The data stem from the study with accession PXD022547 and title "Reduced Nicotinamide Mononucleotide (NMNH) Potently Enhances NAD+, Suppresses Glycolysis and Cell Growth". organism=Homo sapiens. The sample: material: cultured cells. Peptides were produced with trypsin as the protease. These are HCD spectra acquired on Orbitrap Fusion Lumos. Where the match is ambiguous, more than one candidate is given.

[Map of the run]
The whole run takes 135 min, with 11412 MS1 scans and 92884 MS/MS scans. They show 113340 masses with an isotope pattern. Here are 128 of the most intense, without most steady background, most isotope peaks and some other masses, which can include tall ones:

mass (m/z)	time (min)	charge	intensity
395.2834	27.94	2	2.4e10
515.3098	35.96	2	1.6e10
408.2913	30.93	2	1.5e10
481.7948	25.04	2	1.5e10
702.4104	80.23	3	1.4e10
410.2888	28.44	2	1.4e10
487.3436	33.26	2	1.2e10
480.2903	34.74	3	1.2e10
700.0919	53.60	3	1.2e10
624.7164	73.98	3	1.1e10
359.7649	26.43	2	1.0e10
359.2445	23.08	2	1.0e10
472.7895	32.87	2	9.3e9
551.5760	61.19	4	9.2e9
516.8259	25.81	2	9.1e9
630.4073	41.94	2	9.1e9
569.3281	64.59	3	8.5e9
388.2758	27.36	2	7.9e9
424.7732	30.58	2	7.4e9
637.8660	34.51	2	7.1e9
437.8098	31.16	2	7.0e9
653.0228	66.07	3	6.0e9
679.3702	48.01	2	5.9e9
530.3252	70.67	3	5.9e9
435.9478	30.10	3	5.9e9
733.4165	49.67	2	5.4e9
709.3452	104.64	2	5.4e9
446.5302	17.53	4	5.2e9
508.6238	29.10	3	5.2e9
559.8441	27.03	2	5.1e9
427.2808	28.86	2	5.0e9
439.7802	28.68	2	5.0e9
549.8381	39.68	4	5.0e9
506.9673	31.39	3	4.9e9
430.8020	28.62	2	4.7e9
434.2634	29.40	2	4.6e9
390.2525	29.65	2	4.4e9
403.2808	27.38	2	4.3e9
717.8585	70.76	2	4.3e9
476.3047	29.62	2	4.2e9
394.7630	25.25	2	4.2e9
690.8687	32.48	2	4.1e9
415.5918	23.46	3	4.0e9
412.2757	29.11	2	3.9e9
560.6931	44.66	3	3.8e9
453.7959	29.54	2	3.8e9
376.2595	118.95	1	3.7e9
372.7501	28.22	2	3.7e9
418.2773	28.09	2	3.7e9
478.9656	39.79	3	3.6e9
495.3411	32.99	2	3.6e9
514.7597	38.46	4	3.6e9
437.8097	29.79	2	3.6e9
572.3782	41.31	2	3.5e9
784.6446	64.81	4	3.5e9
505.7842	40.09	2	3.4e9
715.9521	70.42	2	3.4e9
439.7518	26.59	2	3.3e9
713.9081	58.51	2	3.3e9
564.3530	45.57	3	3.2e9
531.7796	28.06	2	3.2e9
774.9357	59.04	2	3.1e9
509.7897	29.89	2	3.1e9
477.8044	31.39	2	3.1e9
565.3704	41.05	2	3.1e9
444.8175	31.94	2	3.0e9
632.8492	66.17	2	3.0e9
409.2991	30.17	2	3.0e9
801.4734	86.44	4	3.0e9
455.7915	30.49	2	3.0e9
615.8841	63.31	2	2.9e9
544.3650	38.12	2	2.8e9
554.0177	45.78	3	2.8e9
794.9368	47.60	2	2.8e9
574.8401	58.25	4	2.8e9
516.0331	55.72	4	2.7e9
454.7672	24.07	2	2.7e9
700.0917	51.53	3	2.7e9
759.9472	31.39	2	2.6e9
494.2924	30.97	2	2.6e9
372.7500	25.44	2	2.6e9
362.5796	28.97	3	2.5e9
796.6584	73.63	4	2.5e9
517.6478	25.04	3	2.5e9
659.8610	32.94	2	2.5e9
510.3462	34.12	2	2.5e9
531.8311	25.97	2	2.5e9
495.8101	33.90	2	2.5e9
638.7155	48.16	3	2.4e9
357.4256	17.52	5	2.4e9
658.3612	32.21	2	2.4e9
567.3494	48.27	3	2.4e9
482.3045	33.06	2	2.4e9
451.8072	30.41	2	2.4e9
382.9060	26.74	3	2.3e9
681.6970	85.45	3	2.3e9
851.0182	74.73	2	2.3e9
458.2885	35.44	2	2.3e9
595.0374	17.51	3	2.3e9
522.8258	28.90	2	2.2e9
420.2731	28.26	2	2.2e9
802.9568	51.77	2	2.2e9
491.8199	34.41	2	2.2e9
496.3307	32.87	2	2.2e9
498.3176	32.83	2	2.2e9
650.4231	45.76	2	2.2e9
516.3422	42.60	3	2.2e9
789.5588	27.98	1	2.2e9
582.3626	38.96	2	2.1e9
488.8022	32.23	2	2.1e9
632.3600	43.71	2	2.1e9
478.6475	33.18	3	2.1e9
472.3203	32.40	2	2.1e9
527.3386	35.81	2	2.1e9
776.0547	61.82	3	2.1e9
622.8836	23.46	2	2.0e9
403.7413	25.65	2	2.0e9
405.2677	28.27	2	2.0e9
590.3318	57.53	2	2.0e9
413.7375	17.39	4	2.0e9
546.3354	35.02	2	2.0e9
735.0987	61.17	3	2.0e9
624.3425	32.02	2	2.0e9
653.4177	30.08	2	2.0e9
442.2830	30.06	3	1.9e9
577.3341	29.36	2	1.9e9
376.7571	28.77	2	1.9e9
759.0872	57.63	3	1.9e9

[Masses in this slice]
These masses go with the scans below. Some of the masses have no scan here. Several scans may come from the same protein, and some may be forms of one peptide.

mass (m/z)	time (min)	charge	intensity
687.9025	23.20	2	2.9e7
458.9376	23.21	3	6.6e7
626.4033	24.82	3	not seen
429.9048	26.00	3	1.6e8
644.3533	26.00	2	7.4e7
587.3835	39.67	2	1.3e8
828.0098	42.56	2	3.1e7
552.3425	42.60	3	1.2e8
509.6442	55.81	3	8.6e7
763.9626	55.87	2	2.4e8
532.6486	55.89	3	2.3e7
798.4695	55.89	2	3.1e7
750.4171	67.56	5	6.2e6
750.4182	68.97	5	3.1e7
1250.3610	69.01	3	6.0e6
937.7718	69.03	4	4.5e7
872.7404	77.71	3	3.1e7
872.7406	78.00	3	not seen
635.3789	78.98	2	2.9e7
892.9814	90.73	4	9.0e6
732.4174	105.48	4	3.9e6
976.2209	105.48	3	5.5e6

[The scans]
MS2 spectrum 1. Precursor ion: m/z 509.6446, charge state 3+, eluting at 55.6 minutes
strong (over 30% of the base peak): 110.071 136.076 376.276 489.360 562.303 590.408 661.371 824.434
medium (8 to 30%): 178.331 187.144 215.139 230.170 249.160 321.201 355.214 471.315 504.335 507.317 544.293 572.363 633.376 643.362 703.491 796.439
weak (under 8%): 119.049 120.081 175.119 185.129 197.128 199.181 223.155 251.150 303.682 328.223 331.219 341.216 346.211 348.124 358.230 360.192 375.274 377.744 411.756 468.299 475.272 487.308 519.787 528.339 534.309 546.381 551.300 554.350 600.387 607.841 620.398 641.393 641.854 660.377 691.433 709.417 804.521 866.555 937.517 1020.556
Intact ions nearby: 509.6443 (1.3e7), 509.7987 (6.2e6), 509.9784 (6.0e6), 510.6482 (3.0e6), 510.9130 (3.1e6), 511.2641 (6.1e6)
Explained peaks: 376.276 y1+ +K(+229.16), 489.360 y2+ +L, 590.408 y3+ +T, 703.491 y4+ +I, 866.555 y5+ +Y, 331.219 b1+ +(+229.16)-T, 475.272 b3+ +SG, 562.303 b4+ +S, 661.371 b5+ +V, 824.434 b6+ +Y, 937.517 b7+ +I, 544.293 b4-H2O+, 643.362 b5-H2O+, 1020.556 b8-H2O+, 534.309 a4+, 633.376 a5+, 796.439 a6+, 187.144 internal IT-CO, 197.128 internal IT-H2O, 215.139 internal IT, 328.223 internal ITL, 136.076 imm Y, 230.170 intact tag
Sequence: (+229.16)-TSGSVYITLK(+229.16), probability 99%

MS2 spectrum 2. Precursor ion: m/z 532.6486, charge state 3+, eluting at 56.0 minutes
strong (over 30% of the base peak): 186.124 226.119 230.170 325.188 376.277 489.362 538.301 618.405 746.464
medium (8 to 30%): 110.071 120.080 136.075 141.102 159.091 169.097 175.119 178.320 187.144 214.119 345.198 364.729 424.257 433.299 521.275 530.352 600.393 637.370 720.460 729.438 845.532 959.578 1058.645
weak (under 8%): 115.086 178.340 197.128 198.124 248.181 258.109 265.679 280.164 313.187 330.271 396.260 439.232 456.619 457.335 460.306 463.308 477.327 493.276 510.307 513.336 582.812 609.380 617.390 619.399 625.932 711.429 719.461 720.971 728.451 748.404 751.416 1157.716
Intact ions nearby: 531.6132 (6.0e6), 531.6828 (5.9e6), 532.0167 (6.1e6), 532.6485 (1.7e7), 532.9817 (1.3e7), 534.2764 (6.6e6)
Explained peaks: 376.277 y1+ +K(+229.16), 489.362 y2+ +L, 618.405 y3+ +E, 746.464 y4+ +Q, 845.532 y5+ +V, 959.578 y6+ +N, 1058.645 y7+ +V, 1157.716 y8+ +V, 214.119 b2+ +NV, 439.232 b4+ +PQ, 538.301 b5+ +V, 637.370 b6+ +V, 751.416 b7+ +N, 600.393 y3-H2O+, 728.451 y4-H2O+, 729.438 y4-NH3+, 364.729 y4-H2O++, 521.275 b5-NH3+, 186.124 a2+, 510.307 a5+, 197.128 internal VP, 198.124 internal PQ-CO, 226.119 internal PQ, 258.109 internal QE, 313.187 internal VVN, 325.188 internal VPQ, 424.257 internal VPQV, 230.170 intact tag
Sequence: NVPQVVNVQELK(+229.16), probability 99%

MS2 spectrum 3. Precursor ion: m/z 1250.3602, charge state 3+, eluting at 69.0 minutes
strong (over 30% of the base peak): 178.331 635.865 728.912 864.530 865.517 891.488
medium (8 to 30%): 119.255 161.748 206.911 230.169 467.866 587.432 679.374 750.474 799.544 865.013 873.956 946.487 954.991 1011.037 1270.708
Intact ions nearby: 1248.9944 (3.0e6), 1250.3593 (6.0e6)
Explained peaks: 799.544 y5+, 865.013 y14++, 587.432 b1+ +(+229.16)-K(+229.16), 864.530 b4+ +YGG, 1270.708 b8+, 635.865 b8++, 679.374 b9++ +S, 728.912 b10++ +V, 946.487 b14++, 873.956 b13-NH3++, 230.169 intact tag, 865.517 y14++ M+1
Sequence: (+229.16)-K(+229.16)YGGPPPDSVYSGQQPSVGTEIFVGK(+229.16)IPR as its M+1 isotope, probability 90%

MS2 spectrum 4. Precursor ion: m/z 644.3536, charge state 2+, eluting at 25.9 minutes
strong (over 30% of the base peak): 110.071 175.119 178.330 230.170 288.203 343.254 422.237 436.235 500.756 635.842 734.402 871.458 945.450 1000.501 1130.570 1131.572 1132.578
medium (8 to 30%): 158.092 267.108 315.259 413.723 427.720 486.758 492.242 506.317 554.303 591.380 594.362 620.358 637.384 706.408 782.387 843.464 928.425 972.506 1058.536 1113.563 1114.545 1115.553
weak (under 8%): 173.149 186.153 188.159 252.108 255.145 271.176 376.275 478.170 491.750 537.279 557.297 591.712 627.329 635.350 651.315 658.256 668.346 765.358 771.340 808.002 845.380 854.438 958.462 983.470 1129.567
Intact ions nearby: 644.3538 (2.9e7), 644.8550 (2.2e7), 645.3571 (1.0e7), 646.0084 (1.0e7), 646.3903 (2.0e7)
Explained peaks: 175.119 y1+ +R, 288.203 y2+ +I, 554.303 y4+ +HE, 668.346 y5+ +N, 782.387 y6+ +N, 945.450 y7+ +Y, 343.254 b1+ +(+229.16)-L, 506.317 b2+ +Y, 620.358 b3+ +N, 734.402 b4+ +N, 871.458 b5+ +H, 436.235 b5++, 1000.501 b6+ +E, 500.756 b6++, 557.297 b7++ +I, 158.092 y1-NH3+, 271.176 y2-NH3+, 537.279 y4-NH3+, 651.315 y5-NH3+, 765.358 y6-NH3+, 928.425 y7-NH3+, 854.438 b5-NH3+, 427.720 b5-NH3++, 983.470 b6-NH3+, 491.750 b6-H2O++, 492.242 b6-NH3++, 315.259 a1+, 706.408 a4+, 843.464 a5+, 972.506 a6+, 635.350 precursor-H2O++, 635.842 precursor-NH3++, 252.108 internal NH, 267.108 internal HE, 110.071 imm H, 230.170 intact tag
Sequence: (+229.16)-LYNNHEIR, probability 99%

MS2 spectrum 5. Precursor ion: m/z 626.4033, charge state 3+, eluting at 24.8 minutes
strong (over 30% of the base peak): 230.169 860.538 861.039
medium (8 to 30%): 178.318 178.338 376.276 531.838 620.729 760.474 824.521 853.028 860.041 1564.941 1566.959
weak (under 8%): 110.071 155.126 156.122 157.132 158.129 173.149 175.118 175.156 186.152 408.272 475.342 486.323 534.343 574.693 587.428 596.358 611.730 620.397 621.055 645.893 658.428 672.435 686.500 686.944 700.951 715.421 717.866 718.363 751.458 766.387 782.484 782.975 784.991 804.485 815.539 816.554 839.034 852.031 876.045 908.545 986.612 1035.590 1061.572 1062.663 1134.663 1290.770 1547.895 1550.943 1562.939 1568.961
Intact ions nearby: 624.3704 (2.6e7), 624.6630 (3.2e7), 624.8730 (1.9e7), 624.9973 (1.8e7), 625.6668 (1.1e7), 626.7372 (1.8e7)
Explained peaks: 376.276 y1+ +K(+229.16), 534.343 y3+ +GT, 1062.663 y6+ +GNK(+229.16), 531.838 y6++, 596.358 y7++ +E, 1290.770 y8+ +V, 645.893 y8++, 587.428 b1+ +(+229.16)-K(+229.16), 686.500 b2+ +V, 815.539 b3+ +E, 408.272 b3++, 986.612 b5+ +GN, 672.435 b6++ +K(+229.16), 700.951 b7++ +G, 751.458 b8++ +T, 620.397 precursor-H2O+++, 620.729 precursor-NH3+++, 230.169 intact tag
Sequence: (+229.16)-K(+229.16)VEGNK(+229.16)GTK(+229.16), probability 99%

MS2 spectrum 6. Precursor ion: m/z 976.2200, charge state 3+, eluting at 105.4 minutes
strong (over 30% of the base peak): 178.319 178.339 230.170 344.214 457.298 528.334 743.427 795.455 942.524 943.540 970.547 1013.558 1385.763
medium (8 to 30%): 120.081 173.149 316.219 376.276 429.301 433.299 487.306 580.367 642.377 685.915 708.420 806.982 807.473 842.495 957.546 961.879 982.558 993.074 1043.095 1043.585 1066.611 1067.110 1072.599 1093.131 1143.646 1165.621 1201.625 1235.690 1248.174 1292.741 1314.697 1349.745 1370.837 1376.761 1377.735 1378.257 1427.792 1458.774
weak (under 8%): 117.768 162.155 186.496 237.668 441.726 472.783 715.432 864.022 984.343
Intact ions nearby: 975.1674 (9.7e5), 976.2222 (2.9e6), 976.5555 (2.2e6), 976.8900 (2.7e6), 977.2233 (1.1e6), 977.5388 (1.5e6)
Explained peaks: 376.276 y1+ +K(+229.16), 433.299 y2+ +G, 580.367 y3+ +F, 708.420 y4+ +Q, 795.455 y5+ +S, 942.524 y6+ +F, 1013.558 y7+ +A, 1370.837 y8+ +K(+229.16), 685.915 y8++, 806.982 y10++ +LE, 1043.095 y14++, 1235.690 y18++, 344.214 b1+ +(+229.16)-N, 457.298 b2+ +L, 528.334 b3+ +A, 642.377 b4+ +N, 743.427 b5+ +T, 842.495 b6+ +V, 943.540 b7+ +T, 1072.599 b8+ +E, 1201.625 b9+ +E, 1314.697 b10+ +I, 1427.792 b11+ +L, 957.546 b13++ +EK(+229.16), 993.074 b14++ +A, 1066.611 b15++ +F, 1165.621 b17-NH3++, 316.219 a1+, 429.301 a2+, 715.432 a5+, 970.547 precursor-NH3+++, 487.306 internal EK(+229.16), 120.081 imm F, 230.170 intact tag, 1067.110 b15++ M+1
Sequence: (+229.16)-NLANTVTEEILEK(+229.16)AFSQFGK(+229.16), probability 99%

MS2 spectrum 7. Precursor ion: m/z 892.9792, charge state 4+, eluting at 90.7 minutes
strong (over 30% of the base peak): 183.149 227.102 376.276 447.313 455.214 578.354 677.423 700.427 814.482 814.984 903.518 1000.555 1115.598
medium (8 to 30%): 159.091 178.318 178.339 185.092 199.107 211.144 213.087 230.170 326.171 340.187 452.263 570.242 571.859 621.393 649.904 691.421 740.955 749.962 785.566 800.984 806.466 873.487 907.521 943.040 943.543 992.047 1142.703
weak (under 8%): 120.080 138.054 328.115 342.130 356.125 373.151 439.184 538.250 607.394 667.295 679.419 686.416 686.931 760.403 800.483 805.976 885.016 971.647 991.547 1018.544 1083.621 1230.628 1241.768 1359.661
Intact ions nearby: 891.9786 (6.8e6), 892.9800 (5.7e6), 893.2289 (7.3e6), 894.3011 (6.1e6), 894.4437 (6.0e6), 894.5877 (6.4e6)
Explained peaks: 376.276 y1+ +K(+229.16), 447.313 y2+ +A, 578.354 y3+ +M, 677.423 y4+ +V, 806.466 y5+ +E, 903.518 y6+ +P, 452.263 y6++, 1018.544 y7+ +D, 1115.598 y8+ +P, 1230.628 y9+ +D, 1359.661 y10+ +E, 785.566 b3+ +(+229.16)-VK(+229.16)V, 971.647 b4+ +W, 1142.703 b6+ +GN, 571.859 b6++, 1241.768 b7+ +V, 621.393 b7++, 649.904 b8++ +G, 700.427 b9++ +T, 749.962 b10++ +V, 814.482 b11++ +E, 907.521 b12++ +W, 943.040 b13++ +A, 1000.555 b14++ +D, 691.421 b9-H2O++, 740.955 b10-H2O++, 805.976 b11-NH3++, 991.547 b14-H2O++, 992.047 b14-NH3++, 183.149 internal PI-CO, 185.092 internal DP-CO, 199.107 internal PE-CO, 211.144 internal PI, 213.087 internal DP, 227.102 internal PE, 326.171 internal DPI, 328.115 internal DPD, 340.187 internal PIE, 342.130 internal EDP, 373.151 internal WAD, 439.184 internal PDPE, 455.214 internal DPIE, 538.250 internal PDPEV, 667.295 internal PIEDPD, 159.091 imm W, 230.170 intact tag, 814.984 b11++ M+1, 943.543 b13++ M+1
Sequence: (+229.16)-VK(+229.16)VWGNVGTVEWADPIEDPDPEVMAK(+229.16), probability 99%

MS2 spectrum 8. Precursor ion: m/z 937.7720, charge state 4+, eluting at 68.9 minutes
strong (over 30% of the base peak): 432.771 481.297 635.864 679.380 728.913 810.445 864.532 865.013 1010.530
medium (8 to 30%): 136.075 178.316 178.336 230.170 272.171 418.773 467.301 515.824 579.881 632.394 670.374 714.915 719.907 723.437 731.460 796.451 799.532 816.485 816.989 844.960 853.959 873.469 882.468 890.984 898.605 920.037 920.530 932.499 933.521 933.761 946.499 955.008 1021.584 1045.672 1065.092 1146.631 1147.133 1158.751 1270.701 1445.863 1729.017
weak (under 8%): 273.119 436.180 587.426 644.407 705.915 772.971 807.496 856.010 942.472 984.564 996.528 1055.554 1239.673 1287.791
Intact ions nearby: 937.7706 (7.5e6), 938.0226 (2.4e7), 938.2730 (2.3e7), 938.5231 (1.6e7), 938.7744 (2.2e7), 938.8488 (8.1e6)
Explained peaks: 272.171 y2+ +PR, 799.532 y5+ +GK(+229.16)I, 898.605 y6+ +V, 1045.672 y7+ +F, 1158.751 y8+ +I, 579.881 y8++, 1287.791 y9+ +E, 644.407 y9++, 1445.863 y11+ +GT, 723.437 y11++, 772.971 y12++ +V, 816.485 y13++ +S, 1729.017 y14+ +P, 865.013 y14++, 1021.584 y17++ +GQQ, 1065.092 y18++ +S, 1146.631 y19++ +Y, 1239.673 y21++ +SV, 587.426 b1+ +(+229.16)-K(+229.16), 864.532 b4+ +YGG, 432.771 b4++, 481.297 b5++ +P, 635.864 b8++ +PPD, 679.380 b9++ +S, 728.913 b10++ +V, 810.445 b11++ +Y, 853.959 b12++ +S, 882.468 b13++ +G, 946.499 b14++ +Q, 1010.530 b15++ +Q, 714.915 y11-NH3++, 856.010 y14-H2O++, 920.037 y15-H2O++, 920.530 y15-NH3++, 984.564 y16-NH3++, 670.374 b9-H2O++, 719.907 b10-H2O++, 844.960 b12-H2O++, 873.469 b13-H2O++, 933.521 precursor-NH3++++, 273.119 internal SGQ, 436.180 internal YSGQ, 136.075 imm Y, 230.170 intact tag, 816.989 y13++ M+1, 1147.133 y19++ M+1
Sequence: (+229.16)-K(+229.16)YGGPPPDSVYSGQQPSVGTEIFVGK(+229.16)IPR, probability 99%

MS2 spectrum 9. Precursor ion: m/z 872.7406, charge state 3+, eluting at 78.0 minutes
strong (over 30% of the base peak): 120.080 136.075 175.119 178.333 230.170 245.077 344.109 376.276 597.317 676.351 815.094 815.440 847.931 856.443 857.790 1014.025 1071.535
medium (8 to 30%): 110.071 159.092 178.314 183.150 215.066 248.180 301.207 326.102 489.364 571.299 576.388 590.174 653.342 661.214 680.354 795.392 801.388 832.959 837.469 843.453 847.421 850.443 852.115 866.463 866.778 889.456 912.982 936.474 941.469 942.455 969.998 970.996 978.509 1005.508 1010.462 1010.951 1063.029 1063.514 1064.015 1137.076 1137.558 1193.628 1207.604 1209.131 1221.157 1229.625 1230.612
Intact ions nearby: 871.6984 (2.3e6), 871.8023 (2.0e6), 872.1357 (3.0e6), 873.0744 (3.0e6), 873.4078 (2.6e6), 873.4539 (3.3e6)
Explained peaks: 175.119 y1+ +R, 597.317 y4+ +FQF, 856.443 y11++, 912.982 y12++ +I, 978.509 y13++ +M, 1014.025 y14++ +A, 1071.535 y15++ +D, 801.388 y17+++ +EM, 215.066 b2+ +(+42.01)-GD, 344.109 b3+ +E, 590.174 b5+ +MD, 661.214 b6+ +A, 1010.462 b15++, 847.931 y11-NH3++, 969.998 y13-NH3++, 1005.508 y14-NH3++, 1063.029 y15-NH3++, 326.102 b3-H2O+, 120.080 imm F, 230.170 intact tag
Sequence: (+42.01)-GDEMDAMIPEREMK(+229.16)DFQFR, probability 99%

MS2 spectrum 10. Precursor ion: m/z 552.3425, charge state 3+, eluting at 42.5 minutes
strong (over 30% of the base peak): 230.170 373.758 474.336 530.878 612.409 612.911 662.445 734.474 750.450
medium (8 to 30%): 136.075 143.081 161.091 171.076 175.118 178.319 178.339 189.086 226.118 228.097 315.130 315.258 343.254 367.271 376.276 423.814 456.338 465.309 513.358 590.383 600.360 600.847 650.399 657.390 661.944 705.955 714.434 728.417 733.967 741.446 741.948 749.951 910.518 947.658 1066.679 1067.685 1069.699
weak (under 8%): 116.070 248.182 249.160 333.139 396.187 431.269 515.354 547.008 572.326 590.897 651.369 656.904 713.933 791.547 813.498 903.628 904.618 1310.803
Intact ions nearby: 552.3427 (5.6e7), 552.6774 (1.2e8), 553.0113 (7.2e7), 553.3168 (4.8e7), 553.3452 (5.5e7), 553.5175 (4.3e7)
Explained peaks: 376.276 y1+ +K(+229.16), 367.271 y2++ +K(+229.16), 423.814 y3++ +L, 947.658 y4+ +T, 474.336 y4++, 530.878 y5++ +I, 612.409 y6++ +Y, 661.944 y7++ +V, 733.967 y9++ +GS, 189.086 b2+ +TS, 333.139 b4+ +GS, 171.076 b2-H2O+, 228.097 b3-H2O+, 315.130 b4-H2O+, 161.091 a2+, 136.075 imm Y, 230.170 intact tag, 612.911 y6++ M+1
Sequence: TSGSVYITLK(+229.16)K(+229.16), probability 99%

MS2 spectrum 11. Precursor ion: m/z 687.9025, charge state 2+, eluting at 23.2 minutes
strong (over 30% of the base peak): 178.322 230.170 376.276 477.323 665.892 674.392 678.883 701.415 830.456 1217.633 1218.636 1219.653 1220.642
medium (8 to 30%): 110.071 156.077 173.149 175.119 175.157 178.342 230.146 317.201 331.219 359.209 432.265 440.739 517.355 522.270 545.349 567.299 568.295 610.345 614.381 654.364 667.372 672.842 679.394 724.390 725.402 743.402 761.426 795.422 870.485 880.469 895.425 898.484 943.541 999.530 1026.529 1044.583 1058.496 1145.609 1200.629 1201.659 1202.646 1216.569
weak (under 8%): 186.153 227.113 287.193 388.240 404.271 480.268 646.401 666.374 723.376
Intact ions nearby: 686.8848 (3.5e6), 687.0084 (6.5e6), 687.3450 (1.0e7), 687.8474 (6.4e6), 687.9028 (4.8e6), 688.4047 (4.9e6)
Explained peaks: 376.276 y1+ +K(+229.16), 477.323 y2+ +T, 614.381 y3+ +H, 701.415 y4+ +S, 830.456 y5+ +E, 943.541 y6+ +I, 1044.583 y7+ +T, 331.219 b1+ +(+229.16)-T, 432.265 b2+ +T, 545.349 b3+ +I, 674.392 b4+ +E, 761.426 b5+ +S, 898.484 b6+ +H, 999.530 b7+ +T, 880.469 b6-H2O+, 440.739 b6-H2O++, 404.271 a2+, 517.355 a3+, 646.401 a4+, 870.485 a6+, 679.394 precursor-NH3++, 110.071 imm H, 230.170 intact tag
Sequence: (+229.16)-TTIESHTK(+229.16), probability 99%

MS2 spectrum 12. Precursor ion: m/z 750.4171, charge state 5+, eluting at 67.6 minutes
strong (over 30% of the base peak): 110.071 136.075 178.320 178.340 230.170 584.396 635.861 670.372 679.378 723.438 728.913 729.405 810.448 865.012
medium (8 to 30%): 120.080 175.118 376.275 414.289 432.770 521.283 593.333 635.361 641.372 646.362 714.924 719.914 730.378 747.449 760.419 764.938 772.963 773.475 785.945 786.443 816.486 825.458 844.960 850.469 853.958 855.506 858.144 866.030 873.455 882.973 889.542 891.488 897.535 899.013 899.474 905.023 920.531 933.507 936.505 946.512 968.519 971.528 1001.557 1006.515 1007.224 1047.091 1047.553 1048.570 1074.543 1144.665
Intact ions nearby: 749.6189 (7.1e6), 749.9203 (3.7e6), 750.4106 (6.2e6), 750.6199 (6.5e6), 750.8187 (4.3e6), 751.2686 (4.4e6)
The same neutral mass as scan 8, in a different charge state. Recurring here: scan 8's b9++, b10++, b11++, b12++, y11++, y12++, y13++ and y14++.
Explained peaks: 175.118 y1+ +R, 723.438 y11++, 772.963 y12++ +V, 816.486 y13++ +S, 865.012 y14++ +P, 432.770 b4++, 635.861 b8++, 679.378 b9++ +S, 728.913 b10++ +V, 810.448 b11++ +Y, 853.958 b12++ +S, 714.924 y11-NH3++, 920.531 y15-NH3++, 670.372 b9-H2O++, 719.914 b10-H2O++, 844.960 b12-H2O++, 873.455 b13-H2O++, 120.080 imm F, 136.075 imm Y, 230.170 intact tag
Sequence: (+229.16)-K(+229.16)YGGPPPDSVYSGQQPSVGTEIFVGK(+229.16)IPR, probability 90%

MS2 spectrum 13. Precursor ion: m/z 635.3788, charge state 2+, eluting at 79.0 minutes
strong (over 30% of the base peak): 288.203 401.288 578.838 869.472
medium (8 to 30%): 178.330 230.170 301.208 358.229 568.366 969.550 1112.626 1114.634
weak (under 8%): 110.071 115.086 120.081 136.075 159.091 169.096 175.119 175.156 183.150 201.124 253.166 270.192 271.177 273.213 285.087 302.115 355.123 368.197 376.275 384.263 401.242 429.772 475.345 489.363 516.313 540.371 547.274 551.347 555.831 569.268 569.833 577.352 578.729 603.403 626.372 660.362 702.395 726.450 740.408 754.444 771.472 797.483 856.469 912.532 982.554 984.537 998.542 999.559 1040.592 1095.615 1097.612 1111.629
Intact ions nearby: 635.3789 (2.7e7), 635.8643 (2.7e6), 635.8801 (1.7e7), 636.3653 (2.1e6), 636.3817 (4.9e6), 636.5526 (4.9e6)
Explained peaks: 288.203 y2+ +RL, 401.288 y3+ +L, 516.313 y4+ +D, 702.395 y5+ +W, 912.532 y7+ +PI, 969.550 y8+ +G, 301.208 b1+ +(+229.16)-A, 358.229 b2+ +G, 568.366 b4+ +PI, 754.444 b5+ +W, 869.472 b6+ +D, 982.554 b7+ +L, 569.833 b8++ +R, 270.192 y2-H2O+, 271.177 y2-NH3+, 384.263 y3-NH3+, 273.213 a1+, 540.371 a4+, 726.450 a5+, 626.372 precursor-H2O++, 302.115 internal WD, 159.091 imm W, 230.170 intact tag
Sequence: (+229.16)-AGPIWDLRL, probability 99%

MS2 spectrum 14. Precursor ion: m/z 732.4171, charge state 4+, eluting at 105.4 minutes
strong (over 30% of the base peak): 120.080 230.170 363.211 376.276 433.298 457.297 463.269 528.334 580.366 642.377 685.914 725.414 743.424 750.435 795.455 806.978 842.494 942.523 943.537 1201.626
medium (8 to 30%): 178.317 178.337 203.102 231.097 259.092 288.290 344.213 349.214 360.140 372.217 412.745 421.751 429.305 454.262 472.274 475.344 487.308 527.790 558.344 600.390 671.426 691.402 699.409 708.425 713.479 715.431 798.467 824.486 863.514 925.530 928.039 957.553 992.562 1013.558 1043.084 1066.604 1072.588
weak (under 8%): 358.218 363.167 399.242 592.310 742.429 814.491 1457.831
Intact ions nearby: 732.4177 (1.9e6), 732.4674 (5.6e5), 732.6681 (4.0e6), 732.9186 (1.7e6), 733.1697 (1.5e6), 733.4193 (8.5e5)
The same neutral mass as scan 6, at another charge and at about the same time. The peaks in common include scan 6's y3+, y4+, y5+, y6+, y7+, y8++, y10++ and y14++.
Explained peaks: 376.276 y1+ +K(+229.16), 433.298 y2+ +G, 580.366 y3+ +F, 708.425 y4+ +Q, 795.455 y5+ +S, 942.523 y6+ +F, 1013.558 y7+ +A, 685.914 y8++ +K(+229.16), 750.435 y9++ +E, 806.978 y10++ +L, 863.514 y11++ +I, 928.039 y12++ +E, 992.562 y13++ +E, 1043.084 y14++ +T, 344.213 b1+ +(+229.16)-N, 457.297 b2+ +L, 528.334 b3+ +A, 642.377 b4+ +N, 743.424 b5+ +T, 842.494 b6+ +V, 943.537 b7+ +T, 1072.588 b8+ +E, 1201.626 b9+ +E, 957.553 b13++, 1066.604 b15++ +AF, 691.402 y4-NH3+, 798.467 y10-NH3++, 725.414 b5-H2O+, 824.486 b6-H2O+, 925.530 b7-H2O+, 429.305 a2+, 715.431 a5+, 203.102 internal TE-CO, 231.097 internal TE, 259.092 internal EE, 360.140 internal TEE, 363.167 internal FSQ, 487.308 internal EK(+229.16), 558.344 internal EK(+229.16)A, 600.390 internal LEK(+229.16), 671.426 internal LEK(+229.16)A, 713.479 internal ILEK(+229.16), 120.080 imm F, 230.170 intact tag
Sequence: (+229.16)-NLANTVTEEILEK(+229.16)AFSQFGK(+229.16), probability 99%

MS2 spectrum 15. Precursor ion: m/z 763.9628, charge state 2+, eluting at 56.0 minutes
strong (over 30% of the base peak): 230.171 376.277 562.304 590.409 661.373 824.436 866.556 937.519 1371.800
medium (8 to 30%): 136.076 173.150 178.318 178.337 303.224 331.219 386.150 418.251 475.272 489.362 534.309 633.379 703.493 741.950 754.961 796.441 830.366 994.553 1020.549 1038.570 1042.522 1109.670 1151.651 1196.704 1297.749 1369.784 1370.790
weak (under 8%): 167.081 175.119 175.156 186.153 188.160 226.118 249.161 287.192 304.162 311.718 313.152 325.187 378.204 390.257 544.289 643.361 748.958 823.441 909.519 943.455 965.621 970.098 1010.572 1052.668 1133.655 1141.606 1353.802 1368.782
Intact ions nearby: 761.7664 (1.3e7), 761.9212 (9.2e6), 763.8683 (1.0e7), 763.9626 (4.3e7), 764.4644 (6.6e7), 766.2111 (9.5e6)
Same neutral mass as scan 1, in a different charge state and at about the same time. Recurring here: that scan's b5+, b6+, b7+, y1+, y2+, y3+, y4+ and y5+.
Explained peaks: 376.277 y1+ +K(+229.16), 489.362 y2+ +L, 590.409 y3+ +T, 703.493 y4+ +I, 866.556 y5+ +Y, 965.621 y6+ +V, 1109.670 y8+ +GS, 1196.704 y9+ +S, 331.219 b1+ +(+229.16)-T, 418.251 b2+ +S, 475.272 b3+ +G, 562.304 b4+ +S, 661.373 b5+ +V, 824.436 b6+ +Y, 937.519 b7+ +I, 1038.570 b8+ +T, 1151.651 b9+ +L, 544.289 b4-H2O+, 643.361 b5-H2O+, 1020.549 b8-H2O+, 303.224 a1+, 390.257 a2+, 534.309 a4+, 633.379 a5+, 796.441 a6+, 1010.572 a8+, 754.961 precursor-H2O++, 378.204 internal YIT, 136.076 imm Y, 230.171 intact tag
Sequence: (+229.16)-TSGSVYITLK(+229.16), probability 99%

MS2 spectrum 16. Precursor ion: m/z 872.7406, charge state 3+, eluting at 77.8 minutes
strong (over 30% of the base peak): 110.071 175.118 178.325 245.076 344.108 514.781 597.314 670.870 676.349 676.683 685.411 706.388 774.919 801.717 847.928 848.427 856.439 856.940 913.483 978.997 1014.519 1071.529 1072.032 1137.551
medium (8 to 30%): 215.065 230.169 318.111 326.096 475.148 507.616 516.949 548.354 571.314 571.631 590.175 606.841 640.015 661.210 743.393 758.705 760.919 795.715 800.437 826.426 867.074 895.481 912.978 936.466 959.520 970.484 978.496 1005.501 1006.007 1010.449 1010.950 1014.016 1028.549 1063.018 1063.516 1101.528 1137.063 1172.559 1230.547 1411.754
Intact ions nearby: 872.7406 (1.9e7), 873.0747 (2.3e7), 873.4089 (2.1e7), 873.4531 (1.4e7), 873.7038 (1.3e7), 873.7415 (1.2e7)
Same precursor as scan 9 and at about the same time. Shared peaks include that scan's b15++, y1+, y4+, y11++, y12++, y13++, y14++ and y15++.
Explained peaks: 175.118 y1+ +R, 597.314 y4+ +FQF, 743.393 y9++, 856.439 y11++ +PE, 912.978 y12++ +I, 978.496 y13++ +M, 1014.016 y14++ +A, 1071.529 y15++ +D, 1137.063 y16++ +M, 215.065 b2+ +(+42.01)-GD, 344.108 b3+ +E, 475.148 b4+ +M, 590.175 b5+ +D, 661.210 b6+ +A, 1010.449 b15++, 847.928 y11-NH3++, 1005.501 y14-NH3++, 1063.018 y15-NH3++, 326.096 b3-H2O+, 867.074 precursor-NH3+++, 318.111 internal MDA, 230.169 intact tag, 848.427 y11-NH3++ M+1, 856.940 y11++ M+1, 913.483 y12++ M+1, 978.997 y13++ M+1, 1006.007 y14-NH3++ M+1, 1010.950 b15++ M+1, 1063.516 y15-NH3++ M+1, 1072.032 y15++ M+1
Sequence: (+42.01)-GDEMDAMIPEREMK(+229.16)DFQFR, probability 99%
Looks chimeric with: (+229.16)-RVEELGDLAQAHIQQLSEAAGEDDHFLIR [z=4] - 548.354 y4+, 685.411 y5+, 800.437 y6+, 1028.549 b7+, 1101.528 y9+, 1172.559 y10+

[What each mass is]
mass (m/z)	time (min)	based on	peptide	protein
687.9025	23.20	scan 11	(+229.16)-TTIESHTK(+229.16)	NUP214
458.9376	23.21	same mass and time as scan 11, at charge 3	(+229.16)-TTIESHTK(+229.16)	NUP214
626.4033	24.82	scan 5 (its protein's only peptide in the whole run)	(+229.16)-K(+229.16)VEGNK(+229.16)GTK(+229.16)	HIRIP3 (rests on one peptide)
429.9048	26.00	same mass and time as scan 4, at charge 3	(+229.16)-LYNNHEIR	SYNCRIP
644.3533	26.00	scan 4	(+229.16)-LYNNHEIR	SYNCRIP
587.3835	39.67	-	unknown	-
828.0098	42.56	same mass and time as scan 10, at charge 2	TSGSVYITLK(+229.16)K(+229.16)	SRP14
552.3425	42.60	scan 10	TSGSVYITLK(+229.16)K(+229.16)	SRP14
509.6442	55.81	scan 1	(+229.16)-TSGSVYITLK(+229.16)	SRP14
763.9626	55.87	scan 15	(+229.16)-TSGSVYITLK(+229.16)	SRP14
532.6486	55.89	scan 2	NVPQVVNVQELK(+229.16)	NUP214
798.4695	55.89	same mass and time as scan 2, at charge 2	NVPQVVNVQELK(+229.16)	NUP214
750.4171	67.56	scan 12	(+229.16)-K(+229.16)YGGPPPDSVYSGQQPSVGTEIFVGK(+229.16)IPR	SYNCRIP
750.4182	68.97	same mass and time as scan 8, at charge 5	(+229.16)-K(+229.16)YGGPPPDSVYSGQQPSVGTEIFVGK(+229.16)IPR	SYNCRIP
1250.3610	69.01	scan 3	(+229.16)-K(+229.16)YGGPPPDSVYSGQQPSVGTEIFVGK(+229.16)IPR as its M+1 isotope	SYNCRIP
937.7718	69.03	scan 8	(+229.16)-K(+229.16)YGGPPPDSVYSGQQPSVGTEIFVGK(+229.16)IPR	SYNCRIP
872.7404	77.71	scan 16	(+42.01)-GDEMDAMIPEREMK(+229.16)DFQFR	NUP214
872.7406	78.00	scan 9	(+42.01)-GDEMDAMIPEREMK(+229.16)DFQFR	NUP214
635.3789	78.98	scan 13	(+229.16)-AGPIWDLRL	SYNCRIP (or a close relative)
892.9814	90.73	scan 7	(+229.16)-VK(+229.16)VWGNVGTVEWADPIEDPDPEVMAK(+229.16)	SYNCRIP
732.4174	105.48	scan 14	(+229.16)-NLANTVTEEILEK(+229.16)AFSQFGK(+229.16)	SYNCRIP
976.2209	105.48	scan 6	(+229.16)-NLANTVTEEILEK(+229.16)AFSQFGK(+229.16)	SYNCRIP

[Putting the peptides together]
- Scans 1, 10 and 15: 2 peptides of Signal recognition particle 14 kDa protein (SRP14, P37108). These scans cover residues 22-32 of its 136 residues.
- Scans 2, 9, 11 and 16: 3 peptides of Nuclear pore complex protein Nup214 (NUP214, P35658). These scans cover residues 2-20, 923-930 and 1118-1129 of its 2090 residues.
- Scans 3, 4, 6, 7, 8, 12, 13 and 14: 5 peptides of Heterogeneous nuclear ribonucleoprotein Q (SYNCRIP, O60506). These scans cover residues 143-171, 185-193, 222-229, 311-336 and 344-363 of its 623 residues. 1 of the peptides could also come from a close relative.